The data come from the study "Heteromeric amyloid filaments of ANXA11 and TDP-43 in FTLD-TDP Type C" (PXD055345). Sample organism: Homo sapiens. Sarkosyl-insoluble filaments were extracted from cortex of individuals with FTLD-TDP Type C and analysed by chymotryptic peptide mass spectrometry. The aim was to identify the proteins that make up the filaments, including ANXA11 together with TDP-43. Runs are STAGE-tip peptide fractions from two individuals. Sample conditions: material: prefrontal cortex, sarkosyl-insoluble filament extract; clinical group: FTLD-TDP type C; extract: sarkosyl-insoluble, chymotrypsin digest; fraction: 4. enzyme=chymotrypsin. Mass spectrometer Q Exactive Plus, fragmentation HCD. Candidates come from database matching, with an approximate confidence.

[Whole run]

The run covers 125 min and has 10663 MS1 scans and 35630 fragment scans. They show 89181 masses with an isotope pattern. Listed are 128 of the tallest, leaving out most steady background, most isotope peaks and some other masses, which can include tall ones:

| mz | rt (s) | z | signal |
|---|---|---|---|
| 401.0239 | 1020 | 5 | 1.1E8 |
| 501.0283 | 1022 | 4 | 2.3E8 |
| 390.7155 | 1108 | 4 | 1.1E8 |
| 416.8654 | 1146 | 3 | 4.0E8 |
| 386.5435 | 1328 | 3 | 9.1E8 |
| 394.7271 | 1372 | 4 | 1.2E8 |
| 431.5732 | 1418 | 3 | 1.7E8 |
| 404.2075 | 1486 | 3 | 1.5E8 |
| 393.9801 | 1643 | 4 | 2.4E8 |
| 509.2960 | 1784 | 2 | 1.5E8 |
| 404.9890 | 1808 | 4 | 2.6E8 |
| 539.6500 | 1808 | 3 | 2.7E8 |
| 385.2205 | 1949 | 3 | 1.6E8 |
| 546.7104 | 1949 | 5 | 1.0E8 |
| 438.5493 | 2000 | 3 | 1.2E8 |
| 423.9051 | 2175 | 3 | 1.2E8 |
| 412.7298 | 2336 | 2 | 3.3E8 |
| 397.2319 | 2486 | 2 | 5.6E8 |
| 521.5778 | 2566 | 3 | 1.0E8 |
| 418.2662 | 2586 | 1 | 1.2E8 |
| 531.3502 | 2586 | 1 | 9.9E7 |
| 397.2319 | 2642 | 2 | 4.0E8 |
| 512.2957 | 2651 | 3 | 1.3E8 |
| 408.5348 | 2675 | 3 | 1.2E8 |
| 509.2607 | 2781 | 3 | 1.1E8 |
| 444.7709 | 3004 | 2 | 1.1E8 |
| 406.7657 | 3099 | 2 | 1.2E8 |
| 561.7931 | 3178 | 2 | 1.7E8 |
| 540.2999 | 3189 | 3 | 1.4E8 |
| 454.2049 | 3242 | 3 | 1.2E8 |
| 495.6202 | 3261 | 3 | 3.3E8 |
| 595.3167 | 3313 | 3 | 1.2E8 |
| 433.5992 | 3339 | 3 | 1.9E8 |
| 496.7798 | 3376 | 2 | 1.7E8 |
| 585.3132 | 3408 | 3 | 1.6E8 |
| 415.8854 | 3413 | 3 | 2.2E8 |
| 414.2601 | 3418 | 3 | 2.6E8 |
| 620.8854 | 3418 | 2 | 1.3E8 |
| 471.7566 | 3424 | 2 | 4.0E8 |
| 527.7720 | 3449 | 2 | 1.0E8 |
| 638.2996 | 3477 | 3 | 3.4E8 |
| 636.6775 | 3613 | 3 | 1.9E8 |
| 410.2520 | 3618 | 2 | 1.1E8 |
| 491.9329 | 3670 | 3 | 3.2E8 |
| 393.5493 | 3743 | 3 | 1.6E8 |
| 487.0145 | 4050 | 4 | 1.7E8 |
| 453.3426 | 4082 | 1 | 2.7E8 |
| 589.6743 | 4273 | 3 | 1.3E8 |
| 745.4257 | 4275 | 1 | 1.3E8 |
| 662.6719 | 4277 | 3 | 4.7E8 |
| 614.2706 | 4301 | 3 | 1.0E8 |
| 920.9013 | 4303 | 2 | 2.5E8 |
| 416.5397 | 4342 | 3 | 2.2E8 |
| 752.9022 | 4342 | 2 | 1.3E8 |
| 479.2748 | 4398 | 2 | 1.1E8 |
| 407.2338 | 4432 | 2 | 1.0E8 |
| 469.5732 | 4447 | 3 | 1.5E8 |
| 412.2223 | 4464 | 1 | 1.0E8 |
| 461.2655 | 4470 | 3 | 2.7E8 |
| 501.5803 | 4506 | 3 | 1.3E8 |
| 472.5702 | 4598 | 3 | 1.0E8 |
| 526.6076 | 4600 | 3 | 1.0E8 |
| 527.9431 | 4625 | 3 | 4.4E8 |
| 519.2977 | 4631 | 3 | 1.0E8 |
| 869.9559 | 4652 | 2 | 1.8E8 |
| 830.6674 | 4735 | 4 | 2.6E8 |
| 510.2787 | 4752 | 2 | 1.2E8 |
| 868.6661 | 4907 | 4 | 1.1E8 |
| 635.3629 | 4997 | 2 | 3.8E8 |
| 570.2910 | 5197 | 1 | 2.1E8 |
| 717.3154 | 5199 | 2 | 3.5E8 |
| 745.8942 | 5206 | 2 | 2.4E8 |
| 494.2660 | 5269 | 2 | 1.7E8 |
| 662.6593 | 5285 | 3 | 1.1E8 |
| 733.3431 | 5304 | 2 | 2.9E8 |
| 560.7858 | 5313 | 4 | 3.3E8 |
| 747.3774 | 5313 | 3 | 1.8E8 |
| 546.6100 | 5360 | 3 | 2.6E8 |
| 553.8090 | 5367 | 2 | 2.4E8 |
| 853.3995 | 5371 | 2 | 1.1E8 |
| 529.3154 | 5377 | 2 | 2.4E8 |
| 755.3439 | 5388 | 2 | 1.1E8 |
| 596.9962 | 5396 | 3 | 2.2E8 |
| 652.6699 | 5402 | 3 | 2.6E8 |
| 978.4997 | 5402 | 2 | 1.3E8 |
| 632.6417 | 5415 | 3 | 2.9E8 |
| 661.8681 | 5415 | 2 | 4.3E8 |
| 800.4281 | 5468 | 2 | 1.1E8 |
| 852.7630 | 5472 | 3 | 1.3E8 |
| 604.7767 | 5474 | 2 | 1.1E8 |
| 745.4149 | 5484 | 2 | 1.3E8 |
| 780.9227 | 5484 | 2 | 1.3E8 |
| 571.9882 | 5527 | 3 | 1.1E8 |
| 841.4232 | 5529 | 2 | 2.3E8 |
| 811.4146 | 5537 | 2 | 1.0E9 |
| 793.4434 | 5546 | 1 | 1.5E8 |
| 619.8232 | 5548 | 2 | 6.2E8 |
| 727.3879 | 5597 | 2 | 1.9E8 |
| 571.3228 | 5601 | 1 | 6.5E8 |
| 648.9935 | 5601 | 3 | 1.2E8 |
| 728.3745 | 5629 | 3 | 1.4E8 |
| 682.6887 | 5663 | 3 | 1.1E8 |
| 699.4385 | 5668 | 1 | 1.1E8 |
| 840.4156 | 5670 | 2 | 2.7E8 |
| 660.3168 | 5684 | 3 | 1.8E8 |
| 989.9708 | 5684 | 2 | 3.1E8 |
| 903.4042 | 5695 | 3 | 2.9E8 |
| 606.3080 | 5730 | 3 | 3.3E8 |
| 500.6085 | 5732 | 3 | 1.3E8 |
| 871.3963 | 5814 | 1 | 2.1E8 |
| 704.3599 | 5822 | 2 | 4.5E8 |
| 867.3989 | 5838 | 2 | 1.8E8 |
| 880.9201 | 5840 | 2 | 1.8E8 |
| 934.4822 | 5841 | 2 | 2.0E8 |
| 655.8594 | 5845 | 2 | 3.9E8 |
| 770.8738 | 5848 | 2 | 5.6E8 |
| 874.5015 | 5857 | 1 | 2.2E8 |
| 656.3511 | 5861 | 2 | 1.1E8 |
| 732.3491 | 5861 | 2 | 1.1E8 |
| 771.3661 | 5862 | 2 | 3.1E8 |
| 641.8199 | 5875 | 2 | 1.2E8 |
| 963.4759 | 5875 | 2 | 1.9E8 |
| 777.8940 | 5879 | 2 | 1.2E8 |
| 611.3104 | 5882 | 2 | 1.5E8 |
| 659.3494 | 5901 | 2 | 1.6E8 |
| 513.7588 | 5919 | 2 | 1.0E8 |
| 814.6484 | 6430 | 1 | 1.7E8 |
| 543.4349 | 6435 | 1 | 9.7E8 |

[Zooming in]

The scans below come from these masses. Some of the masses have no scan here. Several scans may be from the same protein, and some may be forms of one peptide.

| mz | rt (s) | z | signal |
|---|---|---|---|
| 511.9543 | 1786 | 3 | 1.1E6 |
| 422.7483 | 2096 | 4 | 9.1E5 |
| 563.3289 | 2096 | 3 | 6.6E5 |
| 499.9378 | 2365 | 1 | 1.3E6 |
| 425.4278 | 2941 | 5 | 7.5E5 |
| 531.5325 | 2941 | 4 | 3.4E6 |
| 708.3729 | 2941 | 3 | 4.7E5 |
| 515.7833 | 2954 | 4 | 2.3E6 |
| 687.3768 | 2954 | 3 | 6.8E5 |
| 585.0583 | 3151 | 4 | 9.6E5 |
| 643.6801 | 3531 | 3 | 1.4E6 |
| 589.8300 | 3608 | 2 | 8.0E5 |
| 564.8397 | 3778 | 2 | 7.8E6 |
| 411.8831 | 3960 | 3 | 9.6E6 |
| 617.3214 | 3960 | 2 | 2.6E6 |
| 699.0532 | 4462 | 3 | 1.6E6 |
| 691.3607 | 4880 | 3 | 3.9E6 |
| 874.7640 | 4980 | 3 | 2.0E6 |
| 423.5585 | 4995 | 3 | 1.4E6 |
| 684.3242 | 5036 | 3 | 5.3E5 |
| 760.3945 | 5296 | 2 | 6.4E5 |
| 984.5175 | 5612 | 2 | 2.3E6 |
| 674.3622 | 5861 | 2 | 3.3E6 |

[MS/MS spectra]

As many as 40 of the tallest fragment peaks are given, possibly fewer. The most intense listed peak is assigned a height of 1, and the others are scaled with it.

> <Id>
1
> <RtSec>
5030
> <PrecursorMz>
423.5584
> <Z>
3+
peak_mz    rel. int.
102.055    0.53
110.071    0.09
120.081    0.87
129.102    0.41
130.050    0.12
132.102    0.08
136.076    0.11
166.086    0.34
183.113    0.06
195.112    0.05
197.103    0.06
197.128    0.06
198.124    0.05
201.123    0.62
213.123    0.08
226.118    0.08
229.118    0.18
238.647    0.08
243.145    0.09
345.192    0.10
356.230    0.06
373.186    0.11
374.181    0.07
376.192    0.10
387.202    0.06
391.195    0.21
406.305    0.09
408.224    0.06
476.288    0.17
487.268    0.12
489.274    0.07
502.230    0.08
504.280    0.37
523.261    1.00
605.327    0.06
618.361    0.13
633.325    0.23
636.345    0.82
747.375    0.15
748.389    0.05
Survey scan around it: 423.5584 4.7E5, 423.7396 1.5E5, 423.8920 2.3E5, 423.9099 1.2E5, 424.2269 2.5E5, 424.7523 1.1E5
First choice: KFDIEIGRGSF (about even); KFDIELGRGSF (about even)
Leucine and isoleucine cannot be told apart here.
Protein: Serine/threonine-protein kinase WNK2 (WNK2, Q9Y3S1) (or a close relative)
Marked peaks, taking the likeliest candidate: 166.086 is y1, 523.261 is y5, 636.345 is y6, 391.195 is b3, 504.280 is b4, 633.325 is b5, 747.375 is y7-H2O, 373.186 is b3-H2O, 476.288 is a4, 605.327 is a5, 201.123 is int. DI-CO, 229.118 is int. DI, 102.055 is immonium E, 120.081 is immonium F

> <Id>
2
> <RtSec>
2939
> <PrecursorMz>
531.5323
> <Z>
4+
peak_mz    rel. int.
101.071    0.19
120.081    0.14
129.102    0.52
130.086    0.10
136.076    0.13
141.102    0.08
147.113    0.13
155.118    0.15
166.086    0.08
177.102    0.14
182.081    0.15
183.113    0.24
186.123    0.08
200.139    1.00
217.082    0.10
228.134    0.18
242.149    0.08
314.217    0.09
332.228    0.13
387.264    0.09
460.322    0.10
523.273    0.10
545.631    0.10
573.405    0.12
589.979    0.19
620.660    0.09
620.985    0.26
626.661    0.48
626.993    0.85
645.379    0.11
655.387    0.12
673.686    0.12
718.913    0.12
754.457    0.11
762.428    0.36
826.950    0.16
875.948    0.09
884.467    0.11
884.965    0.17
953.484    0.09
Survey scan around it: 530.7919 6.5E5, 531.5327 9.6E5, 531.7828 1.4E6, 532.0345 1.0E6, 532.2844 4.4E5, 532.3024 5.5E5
First choice: NLQDESFTRGSDSLIKGKK (almost certain)
Protein: Prohibitin-2 (PHB2, Q99623)
Marked peaks: 147.113 is y1, 332.228 is y3, 460.322 is y4, 573.405 is y5, 387.264 is y7++, 645.379 is y12++, 718.913 is y13++, 762.428 is y14++, 826.950 is y15++, 884.467 is y16++, 589.979 is y16+++, 228.134 is b2, 129.102 is y1-H2O, 130.086 is y1-NH3, 314.217 is y3-H2O, 875.948 is y16-NH3++, 200.139 is a2, 186.123 is int. KG, 217.082 is int. ES, 242.149 is int. LQ, 101.071 is immonium Q, 120.081 is immonium F, 884.965 is y16++ isotope

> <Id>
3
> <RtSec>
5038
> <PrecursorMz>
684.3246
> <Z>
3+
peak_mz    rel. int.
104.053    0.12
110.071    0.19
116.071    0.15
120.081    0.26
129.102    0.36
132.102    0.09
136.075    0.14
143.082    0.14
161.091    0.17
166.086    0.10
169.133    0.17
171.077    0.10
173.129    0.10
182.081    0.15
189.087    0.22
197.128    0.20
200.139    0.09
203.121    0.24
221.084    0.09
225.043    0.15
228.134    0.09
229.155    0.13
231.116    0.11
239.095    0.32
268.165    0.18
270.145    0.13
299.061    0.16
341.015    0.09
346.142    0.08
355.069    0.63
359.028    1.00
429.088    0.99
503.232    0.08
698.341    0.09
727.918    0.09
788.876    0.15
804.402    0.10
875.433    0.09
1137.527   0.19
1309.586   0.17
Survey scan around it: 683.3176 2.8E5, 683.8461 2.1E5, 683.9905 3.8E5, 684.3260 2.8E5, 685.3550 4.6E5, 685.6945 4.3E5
First choice: STVDAPVAPSDKGMDHFLY picked at isotope +1 (about even)
Protein: Presequence protease, mitochondrial (PITRM1, Q5JRX3), if the peptide is right
Marked peaks: 182.081 is y1, 1309.586 is y11, 788.876 is y14++, 189.087 is b2, 171.077 is b2-H2O, 270.145 is b3-H2O, 161.091 is a2, 268.165 is int. APV, 104.053 is immonium M, 110.071 is immonium H, 120.081 is immonium F, 136.075 is immonium Y

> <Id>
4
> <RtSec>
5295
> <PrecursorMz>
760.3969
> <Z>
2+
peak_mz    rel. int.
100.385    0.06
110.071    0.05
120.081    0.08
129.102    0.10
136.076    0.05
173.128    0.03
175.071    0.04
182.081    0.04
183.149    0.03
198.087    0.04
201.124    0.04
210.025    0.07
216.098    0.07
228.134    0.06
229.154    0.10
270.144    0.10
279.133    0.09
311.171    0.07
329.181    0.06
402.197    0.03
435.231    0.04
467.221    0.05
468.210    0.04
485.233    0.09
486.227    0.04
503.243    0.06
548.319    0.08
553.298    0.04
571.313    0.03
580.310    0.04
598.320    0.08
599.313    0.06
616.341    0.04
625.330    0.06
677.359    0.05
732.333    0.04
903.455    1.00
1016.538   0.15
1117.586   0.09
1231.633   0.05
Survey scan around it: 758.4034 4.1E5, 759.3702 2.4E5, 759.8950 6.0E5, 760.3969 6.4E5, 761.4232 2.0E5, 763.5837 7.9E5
First choice: SSLNTLPEELRPY picked at isotope +1 (almost certain)
Protein: Presequence protease, mitochondrial (PITRM1, Q5JRX3)
Marked peaks: 182.081 is y1, 279.133 is y2, 435.231 is y3, 548.319 is y4, 677.359 is y5, 903.455 is y7, 1016.538 is y8, 1117.586 is y9, 1231.633 is y10, 175.071 is b2, 402.197 is b4, 503.243 is b5, 270.144 is b3-H2O, 485.233 is b5-H2O, 598.320 is b6-H2O, 173.128 is int. SL-CO, 198.087 is int. NT-H2O, 201.124 is int. SL, 216.098 is int. NT, 228.134 is int. LN, 311.171 is int. LNT-H2O, 329.181 is int. LNT, 625.330 is int. PEELR, 136.076 is immonium Y

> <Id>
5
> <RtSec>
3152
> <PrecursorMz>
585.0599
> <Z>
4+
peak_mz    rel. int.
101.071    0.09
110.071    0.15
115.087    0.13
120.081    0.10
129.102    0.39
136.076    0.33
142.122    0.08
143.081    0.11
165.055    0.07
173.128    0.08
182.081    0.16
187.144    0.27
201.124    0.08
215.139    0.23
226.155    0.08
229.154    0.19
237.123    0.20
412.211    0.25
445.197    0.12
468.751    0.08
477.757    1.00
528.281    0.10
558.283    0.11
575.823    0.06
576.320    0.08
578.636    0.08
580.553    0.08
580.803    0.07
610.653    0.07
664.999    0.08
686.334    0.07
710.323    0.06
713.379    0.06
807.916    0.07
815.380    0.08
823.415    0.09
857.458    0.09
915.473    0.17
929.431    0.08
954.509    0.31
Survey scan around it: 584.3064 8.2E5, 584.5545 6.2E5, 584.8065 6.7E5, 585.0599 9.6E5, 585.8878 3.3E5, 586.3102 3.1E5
First choice: RQC(+57.02)LQENPKFLQEKVKQY picked at isotope +1 (highly likely)
Protein: Presequence protease, mitochondrial (PITRM1, Q5JRX3)
Marked peaks: 182.081 is y1, 445.197 is b3, 558.283 is b4, 686.334 is b5, 815.380 is b6, 929.431 is b7, 580.553 is p-NH3++++, 101.071 is immonium Q, 120.081 is immonium F, 136.076 is immonium Y, 580.803 is p-NH3++++ isotope

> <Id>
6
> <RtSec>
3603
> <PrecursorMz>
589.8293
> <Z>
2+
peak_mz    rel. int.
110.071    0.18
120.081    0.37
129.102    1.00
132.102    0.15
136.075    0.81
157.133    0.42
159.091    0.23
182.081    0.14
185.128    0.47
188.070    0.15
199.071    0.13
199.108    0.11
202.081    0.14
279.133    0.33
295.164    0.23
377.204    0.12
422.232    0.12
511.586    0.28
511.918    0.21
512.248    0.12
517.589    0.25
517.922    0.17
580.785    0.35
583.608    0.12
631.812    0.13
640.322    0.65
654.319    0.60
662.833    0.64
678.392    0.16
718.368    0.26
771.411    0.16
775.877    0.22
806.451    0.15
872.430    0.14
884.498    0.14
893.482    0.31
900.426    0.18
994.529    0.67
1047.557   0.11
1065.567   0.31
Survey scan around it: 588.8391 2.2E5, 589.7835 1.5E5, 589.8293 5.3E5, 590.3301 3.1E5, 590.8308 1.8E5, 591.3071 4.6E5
First choice: IATSQNRIYL (almost certain)
Protein: Prohibitin-2 (PHB2, Q99623)
Marked peaks: 132.102 is y1, 295.164 is y2, 678.392 is y5, 806.451 is y6, 893.482 is y7, 994.529 is y8, 1065.567 is y9, 185.128 is b2, 771.411 is b7, 884.498 is b8, 1047.557 is b9, 377.204 is b7-H2O++, 157.133 is a2, 136.075 is immonium Y

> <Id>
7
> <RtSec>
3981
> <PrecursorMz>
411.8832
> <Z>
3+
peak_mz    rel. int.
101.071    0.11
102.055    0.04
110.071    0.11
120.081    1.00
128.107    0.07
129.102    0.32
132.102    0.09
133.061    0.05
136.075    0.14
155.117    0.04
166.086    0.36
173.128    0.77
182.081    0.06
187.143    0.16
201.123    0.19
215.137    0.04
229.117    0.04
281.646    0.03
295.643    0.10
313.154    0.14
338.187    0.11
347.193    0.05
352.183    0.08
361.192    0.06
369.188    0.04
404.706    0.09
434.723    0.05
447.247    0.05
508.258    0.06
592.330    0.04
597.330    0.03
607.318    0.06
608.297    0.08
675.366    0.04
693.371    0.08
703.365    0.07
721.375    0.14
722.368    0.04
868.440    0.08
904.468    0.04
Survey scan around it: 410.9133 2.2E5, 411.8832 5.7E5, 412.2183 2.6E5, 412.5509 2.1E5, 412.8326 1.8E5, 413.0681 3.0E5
First choice: TVEGGHRAIFF (almost certain)
Protein: Prohibitin-2 (PHB2, Q99623)
Marked peaks: 166.086 is y1, 313.154 is y2, 904.468 is y8, 201.123 is b2, 369.188 is b7++, 404.706 is b8++, 508.258 is y9-H2O++, 173.128 is a2, 229.117 is int. VE, 102.055 is immonium E, 110.071 is immonium H, 120.081 is immonium F

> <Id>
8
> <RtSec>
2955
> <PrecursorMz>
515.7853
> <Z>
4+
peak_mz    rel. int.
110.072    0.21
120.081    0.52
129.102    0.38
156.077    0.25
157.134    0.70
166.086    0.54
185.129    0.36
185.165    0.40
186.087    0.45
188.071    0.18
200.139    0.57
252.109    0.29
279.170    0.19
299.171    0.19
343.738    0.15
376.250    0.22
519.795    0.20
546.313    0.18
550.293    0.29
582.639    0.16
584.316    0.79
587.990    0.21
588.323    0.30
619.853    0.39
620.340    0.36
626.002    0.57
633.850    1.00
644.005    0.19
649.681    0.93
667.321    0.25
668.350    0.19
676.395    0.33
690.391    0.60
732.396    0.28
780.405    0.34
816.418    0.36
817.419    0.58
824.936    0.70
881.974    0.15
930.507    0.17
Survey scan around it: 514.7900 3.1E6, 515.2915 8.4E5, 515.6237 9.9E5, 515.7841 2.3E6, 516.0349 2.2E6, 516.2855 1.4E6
First choice: LANIGQKEDFEEARKKAL (highly likely)
Protein: Argininosuccinate synthase (ASS1, P00966)
Marked peaks: 343.738 is y6++, 546.313 is y9++, 668.350 is y11++, 732.396 is y12++, 824.936 is y14++, 550.293 is y14+++, 587.990 is y15+++, 626.002 is y16+++, 649.681 is y17+++, 185.129 is b2, 299.171 is b3, 816.418 is y14-NH3++, 157.134 is a2, 120.081 is immonium F, 588.323 is y15+++ isotope

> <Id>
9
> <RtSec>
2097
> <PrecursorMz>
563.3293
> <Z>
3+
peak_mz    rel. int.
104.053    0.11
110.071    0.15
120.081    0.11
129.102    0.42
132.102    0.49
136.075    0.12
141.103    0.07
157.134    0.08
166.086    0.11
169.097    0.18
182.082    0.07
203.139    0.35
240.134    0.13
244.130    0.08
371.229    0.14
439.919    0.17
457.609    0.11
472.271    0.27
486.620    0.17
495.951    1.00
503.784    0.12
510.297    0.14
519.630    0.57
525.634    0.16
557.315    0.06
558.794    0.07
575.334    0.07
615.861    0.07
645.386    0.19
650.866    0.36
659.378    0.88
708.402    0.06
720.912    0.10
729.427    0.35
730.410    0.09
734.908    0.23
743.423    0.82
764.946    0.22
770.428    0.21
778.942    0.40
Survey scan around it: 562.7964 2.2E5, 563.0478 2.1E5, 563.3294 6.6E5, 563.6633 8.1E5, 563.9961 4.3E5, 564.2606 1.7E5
First choice: IAERARGRPAAPAPAAL (highly likely)
Protein: Serine/threonine-protein kinase WNK2 (WNK2, Q9Y3S1)
Marked peaks: 132.102 is y1, 203.139 is y2, 371.229 is y4, 525.634 is y16+++, 575.334 is b11++, 659.378 is b13++, 743.423 is b15++, 778.942 is b16++, 650.866 is b13-NH3++, 734.908 is b15-NH3++, 770.428 is b16-NH3++, 157.134 is a2, 141.103 is int. PA-CO, 169.097 is int. PA, 240.134 is int. PAA

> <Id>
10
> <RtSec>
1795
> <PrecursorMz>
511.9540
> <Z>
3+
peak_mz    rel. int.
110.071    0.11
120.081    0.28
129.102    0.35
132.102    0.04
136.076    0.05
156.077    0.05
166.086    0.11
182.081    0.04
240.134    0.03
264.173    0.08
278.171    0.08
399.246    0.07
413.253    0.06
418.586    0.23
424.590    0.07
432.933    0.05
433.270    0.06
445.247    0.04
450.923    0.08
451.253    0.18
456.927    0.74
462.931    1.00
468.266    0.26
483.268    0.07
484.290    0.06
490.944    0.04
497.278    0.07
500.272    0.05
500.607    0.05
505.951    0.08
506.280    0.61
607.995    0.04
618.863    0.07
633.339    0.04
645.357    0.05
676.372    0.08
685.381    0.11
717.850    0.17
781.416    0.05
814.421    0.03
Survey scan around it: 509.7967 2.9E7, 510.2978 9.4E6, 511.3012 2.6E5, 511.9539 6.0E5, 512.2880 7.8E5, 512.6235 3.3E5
First choice: IRRELTERAKDF (about even)
Protein: Prohibitin-2 (PHB2, Q99623), if the peptide is right
Marked peaks: 166.086 is y1, 278.171 is b4++, 618.863 is b10-NH3++, 676.372 is b11-NH3++, 505.951 is p-H2O+++, 506.280 is p-NH3+++, 120.081 is immonium F

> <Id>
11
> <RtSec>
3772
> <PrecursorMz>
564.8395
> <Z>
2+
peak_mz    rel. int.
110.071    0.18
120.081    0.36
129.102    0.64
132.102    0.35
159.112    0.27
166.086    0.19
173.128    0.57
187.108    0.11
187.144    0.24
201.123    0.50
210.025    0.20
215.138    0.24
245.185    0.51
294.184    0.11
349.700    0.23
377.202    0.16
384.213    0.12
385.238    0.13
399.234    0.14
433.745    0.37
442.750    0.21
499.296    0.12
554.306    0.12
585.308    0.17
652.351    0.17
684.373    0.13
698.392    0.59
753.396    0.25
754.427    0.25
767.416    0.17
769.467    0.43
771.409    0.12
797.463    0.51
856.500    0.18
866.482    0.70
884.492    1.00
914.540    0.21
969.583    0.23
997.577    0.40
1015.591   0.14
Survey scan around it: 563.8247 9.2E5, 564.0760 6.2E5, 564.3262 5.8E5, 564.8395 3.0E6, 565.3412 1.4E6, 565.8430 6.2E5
First choice: ITQRAQVSLL (almost certain)
Protein: Prohibitin-2 (PHB2, Q99623)
Marked peaks: 132.102 is y1, 245.185 is y2, 914.540 is y8, 1015.591 is y9, 215.138 is b2, 499.296 is b4, 698.392 is b6, 349.700 is b6++, 797.463 is b7, 399.234 is b7++, 884.492 is b8, 442.750 is b8++, 997.577 is b9, 866.482 is b8-H2O, 433.745 is b8-H2O++, 187.144 is a2, 769.467 is a7, 856.500 is a8, 969.583 is a9, 159.112 is int. VS-CO, 173.128 is int. SL-CO, 187.108 is int. VS, 201.123 is int. SL

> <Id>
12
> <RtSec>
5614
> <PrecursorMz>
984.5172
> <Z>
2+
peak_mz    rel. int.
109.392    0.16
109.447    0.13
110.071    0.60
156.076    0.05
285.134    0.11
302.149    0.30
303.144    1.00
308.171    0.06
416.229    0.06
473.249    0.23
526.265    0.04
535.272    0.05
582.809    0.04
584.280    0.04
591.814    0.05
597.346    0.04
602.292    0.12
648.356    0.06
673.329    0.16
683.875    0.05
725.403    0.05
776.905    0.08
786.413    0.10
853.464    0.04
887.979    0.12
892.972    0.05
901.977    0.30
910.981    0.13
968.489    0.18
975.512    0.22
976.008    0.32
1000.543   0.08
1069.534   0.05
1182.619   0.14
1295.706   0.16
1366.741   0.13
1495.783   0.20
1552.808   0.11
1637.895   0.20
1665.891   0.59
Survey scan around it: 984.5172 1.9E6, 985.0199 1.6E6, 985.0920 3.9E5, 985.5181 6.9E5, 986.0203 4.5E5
First choice: NRIGGVQQDTILAEGLHF (almost certain)
Protein: Prohibitin-2 (PHB2, Q99623)
Marked peaks: 303.144 is y2, 416.229 is y3, 473.249 is y4, 602.292 is y5, 673.329 is y6, 786.413 is y7, 1000.543 is y9, 597.346 is b6, 725.403 is b7, 853.464 is b8, 968.489 is b9, 1069.534 is b10, 535.272 is b10++, 1182.619 is b11, 591.814 is b11++, 1295.706 is b12, 648.356 is b12++, 1366.741 is b13, 683.875 is b13++, 1495.783 is b14, 1552.808 is b15, 776.905 is b15++, 1665.891 is b16, 901.977 is b17++, 285.134 is y2-H2O, 584.280 is y5-H2O, 526.265 is b10-H2O++, 582.809 is b11-H2O++, 892.972 is b17-H2O++, 1637.895 is a16, 975.512 is p-H2O++, 976.008 is p-NH3++, 308.171 is int. GLH, 110.071 is immonium H

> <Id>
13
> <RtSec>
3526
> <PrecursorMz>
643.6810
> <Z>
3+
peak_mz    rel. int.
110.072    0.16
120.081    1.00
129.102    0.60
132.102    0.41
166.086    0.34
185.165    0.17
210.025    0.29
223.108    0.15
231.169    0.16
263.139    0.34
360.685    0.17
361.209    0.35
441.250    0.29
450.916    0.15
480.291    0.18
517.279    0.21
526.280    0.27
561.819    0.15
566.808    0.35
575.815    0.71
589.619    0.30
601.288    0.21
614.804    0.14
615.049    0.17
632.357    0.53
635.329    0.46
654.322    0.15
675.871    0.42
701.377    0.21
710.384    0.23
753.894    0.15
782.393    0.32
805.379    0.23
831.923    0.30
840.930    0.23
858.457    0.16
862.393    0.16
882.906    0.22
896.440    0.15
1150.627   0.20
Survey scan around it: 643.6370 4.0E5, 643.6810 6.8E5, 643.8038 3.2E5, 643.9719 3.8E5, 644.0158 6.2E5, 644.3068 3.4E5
First choice: KTIHPSGQTTVISSSSSVL (highly likely)
Protein: BCAS3 microtubule associated cell migration factor (BCAS3, Q9H6U6)
Marked peaks: 132.102 is y1, 231.169 is y2, 480.291 is b4, 526.280 is b10++, 1150.627 is b11, 575.815 is b11++, 632.357 is b12++, 675.871 is b13++, 517.279 is b10-H2O++, 566.808 is b11-H2O++, 710.384 is b14-H2O++, 753.894 is b15-H2O++, 840.930 is b17-H2O++, 110.072 is immonium H

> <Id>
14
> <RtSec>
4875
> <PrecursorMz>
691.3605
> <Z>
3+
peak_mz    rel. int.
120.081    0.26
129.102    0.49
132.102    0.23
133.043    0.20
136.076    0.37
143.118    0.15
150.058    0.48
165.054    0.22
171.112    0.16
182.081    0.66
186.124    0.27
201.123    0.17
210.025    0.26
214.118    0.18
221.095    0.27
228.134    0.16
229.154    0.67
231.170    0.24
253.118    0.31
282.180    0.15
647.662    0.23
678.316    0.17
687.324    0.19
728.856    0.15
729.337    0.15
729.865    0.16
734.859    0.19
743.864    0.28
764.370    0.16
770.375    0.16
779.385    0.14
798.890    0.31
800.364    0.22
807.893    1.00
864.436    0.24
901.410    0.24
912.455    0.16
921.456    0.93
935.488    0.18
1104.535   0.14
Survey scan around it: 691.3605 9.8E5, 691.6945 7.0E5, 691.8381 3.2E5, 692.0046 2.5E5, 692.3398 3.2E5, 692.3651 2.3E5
First choice: NDSQRQATKDAGTIAGLNVL (almost certain)
Protein: Heat shock cognate 71 kDa protein (HSPA8, P11142)
Marked peaks: 132.102 is y1, 231.170 is y2, 800.364 is b7, 901.410 is b8, 687.324 is b13++, 743.864 is b14++, 779.385 is b15++, 807.893 is b16++, 864.436 is b17++, 921.456 is b18++, 678.316 is b13-H2O++, 734.859 is b14-H2O++, 770.375 is b15-H2O++, 798.890 is b16-H2O++, 912.455 is b18-H2O++, 143.118 is int. GL-CO, 171.112 is int. GL, 186.124 is int. NV-CO, 214.118 is int. NV, 228.134 is int. LN

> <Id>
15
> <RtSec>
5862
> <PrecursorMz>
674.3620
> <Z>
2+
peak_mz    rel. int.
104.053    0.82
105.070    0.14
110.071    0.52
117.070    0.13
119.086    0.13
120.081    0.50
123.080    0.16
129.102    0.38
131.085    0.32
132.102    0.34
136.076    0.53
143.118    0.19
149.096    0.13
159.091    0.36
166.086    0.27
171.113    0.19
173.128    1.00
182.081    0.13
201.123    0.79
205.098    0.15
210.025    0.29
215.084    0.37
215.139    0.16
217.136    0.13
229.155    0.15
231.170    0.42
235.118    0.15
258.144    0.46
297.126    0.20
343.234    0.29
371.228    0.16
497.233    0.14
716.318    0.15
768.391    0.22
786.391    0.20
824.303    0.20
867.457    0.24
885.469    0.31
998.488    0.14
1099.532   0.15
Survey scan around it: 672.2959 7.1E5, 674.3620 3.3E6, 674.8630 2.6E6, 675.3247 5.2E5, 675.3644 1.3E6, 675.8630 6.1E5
First choice: SLGIETAGGVMTVL (almost certain)
Protein: Heat shock cognate 71 kDa protein (HSPA8, P11142)
Marked peaks: 132.102 is y1, 231.170 is y2, 201.123 is b2, 258.144 is b3, 371.228 is b4, 786.391 is b9, 885.469 is b10, 768.391 is b9-H2O, 867.457 is b10-H2O, 998.488 is b11-H2O, 1099.532 is b12-H2O, 173.128 is a2, 343.234 is a4, 143.118 is int. LG-CO, 171.113 is int. LG, 104.053 is immonium M

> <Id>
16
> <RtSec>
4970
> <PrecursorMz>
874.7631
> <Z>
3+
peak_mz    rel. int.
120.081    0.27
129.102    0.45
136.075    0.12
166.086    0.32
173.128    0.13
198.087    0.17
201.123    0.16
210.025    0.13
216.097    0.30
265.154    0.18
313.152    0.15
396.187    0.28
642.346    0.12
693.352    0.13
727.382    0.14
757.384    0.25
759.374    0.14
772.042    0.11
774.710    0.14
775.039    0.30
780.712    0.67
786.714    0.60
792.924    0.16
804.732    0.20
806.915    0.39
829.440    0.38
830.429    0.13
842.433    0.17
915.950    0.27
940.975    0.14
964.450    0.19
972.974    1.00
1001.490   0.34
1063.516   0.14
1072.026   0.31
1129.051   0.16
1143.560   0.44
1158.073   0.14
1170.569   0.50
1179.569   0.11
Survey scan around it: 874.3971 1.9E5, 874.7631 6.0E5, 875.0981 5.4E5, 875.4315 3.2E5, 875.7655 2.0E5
First choice: TDTERLIGDAAKNQVAM(+15.99)NPTNTVF (almost certain)
Protein: Heat shock cognate 71 kDa protein (HSPA8, P11142)
Marked peaks: 166.086 is y1, 265.154 is y2, 829.440 is b7, 1001.490 is b9, 1143.560 is b11, 693.352 is b13++, 757.384 is b14++, 806.915 is b15++, 842.433 is b16++, 915.950 is b17++, 972.974 is b18++, 1072.026 is b20++, 1129.051 is b21++, 1179.569 is b22++, 1063.516 is b20-NH3++, 1170.569 is b22-H2O++, 173.128 is int. TV-CO, 198.087 is int. TN-H2O, 201.123 is int. TV, 216.097 is int. TN, 313.152 is int. NPT, 120.081 is immonium F

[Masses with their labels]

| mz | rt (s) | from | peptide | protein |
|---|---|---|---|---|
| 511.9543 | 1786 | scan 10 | IRRELTERAKDF (only a guess) | PHB2, if the peptide is right |
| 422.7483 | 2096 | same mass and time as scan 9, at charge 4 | IAERARGRPAAPAPAAL | WNK2 |
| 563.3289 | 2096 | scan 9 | IAERARGRPAAPAPAAL | WNK2 |
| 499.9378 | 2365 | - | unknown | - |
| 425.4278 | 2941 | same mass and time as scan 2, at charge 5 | NLQDESFTRGSDSLIKGKK | PHB2 |
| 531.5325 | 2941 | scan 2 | NLQDESFTRGSDSLIKGKK | PHB2 |
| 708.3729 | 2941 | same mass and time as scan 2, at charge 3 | NLQDESFTRGSDSLIKGKK | PHB2 |
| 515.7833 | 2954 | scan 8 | LANIGQKEDFEEARKKAL | ASS1 |
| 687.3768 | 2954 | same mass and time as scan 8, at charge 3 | LANIGQKEDFEEARKKAL | ASS1 |
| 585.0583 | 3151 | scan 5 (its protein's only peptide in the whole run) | RQC(+57.02)LQENPKFLQEKVKQY picked at isotope +1 | PITRM1 (rests on one peptide) |
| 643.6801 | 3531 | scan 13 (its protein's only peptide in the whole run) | KTIHPSGQTTVISSSSSVL | BCAS3 (rests on one peptide) |
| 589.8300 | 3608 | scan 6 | IATSQNRIYL | PHB2 |
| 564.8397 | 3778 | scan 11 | ITQRAQVSLL | PHB2 |
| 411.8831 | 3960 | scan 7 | TVEGGHRAIFF | PHB2 |
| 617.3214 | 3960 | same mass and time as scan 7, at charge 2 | TVEGGHRAIFF | PHB2 |
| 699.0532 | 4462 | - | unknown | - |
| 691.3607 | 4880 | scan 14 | NDSQRQATKDAGTIAGLNVL | HSPA8 |
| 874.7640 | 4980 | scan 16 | TDTERLIGDAAKNQVAM(+15.99)NPTNTVF | HSPA8 |
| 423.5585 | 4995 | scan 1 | KFDIEIGRGSF (I or L uncertain) | WNK2 (or a close relative) |
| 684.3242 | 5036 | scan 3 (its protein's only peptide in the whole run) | STVDAPVAPSDKGMDHFLY picked at isotope +1 (uncertain) | PITRM1, if the peptide is right (rests on one peptide) |
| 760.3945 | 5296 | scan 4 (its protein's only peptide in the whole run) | SSLNTLPEELRPY picked at isotope +1 | PITRM1 (rests on one peptide) |
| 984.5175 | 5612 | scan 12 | NRIGGVQQDTILAEGLHF | PHB2 |
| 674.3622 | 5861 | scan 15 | SLGIETAGGVMTVL | HSPA8 |

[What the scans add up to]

- Scans 1 and 9: 2 peptides of Serine/threonine-protein kinase WNK2 (WNK2, Q9Y3S1). These scans cover residues 85-101 and 196-206 of its 2297 residues. 1 of the peptides could also come from a close relative.
- Scans 2, 6, 7, 11 and 12: 5 peptides of Prohibitin-2 (PHB2, Q99623). These scans cover residues 42-70, 154-163, 264-273 and 281-299 of its 299 residues. Scan 10 may belong here too.
- Scans 4 and 5: 2 peptides of Presequence protease, mitochondrial (PITRM1, Q5JRX3). These scans cover residues 475-492 and 602-614 of its 1037 residues. Scan 3 may belong here too.
- Scans 14, 15 and 16: 3 peptides of Heat shock cognate 71 kDa protein (HSPA8, P11142). These scans cover residues 45-68, 151-170 and 400-413 of its 646 residues.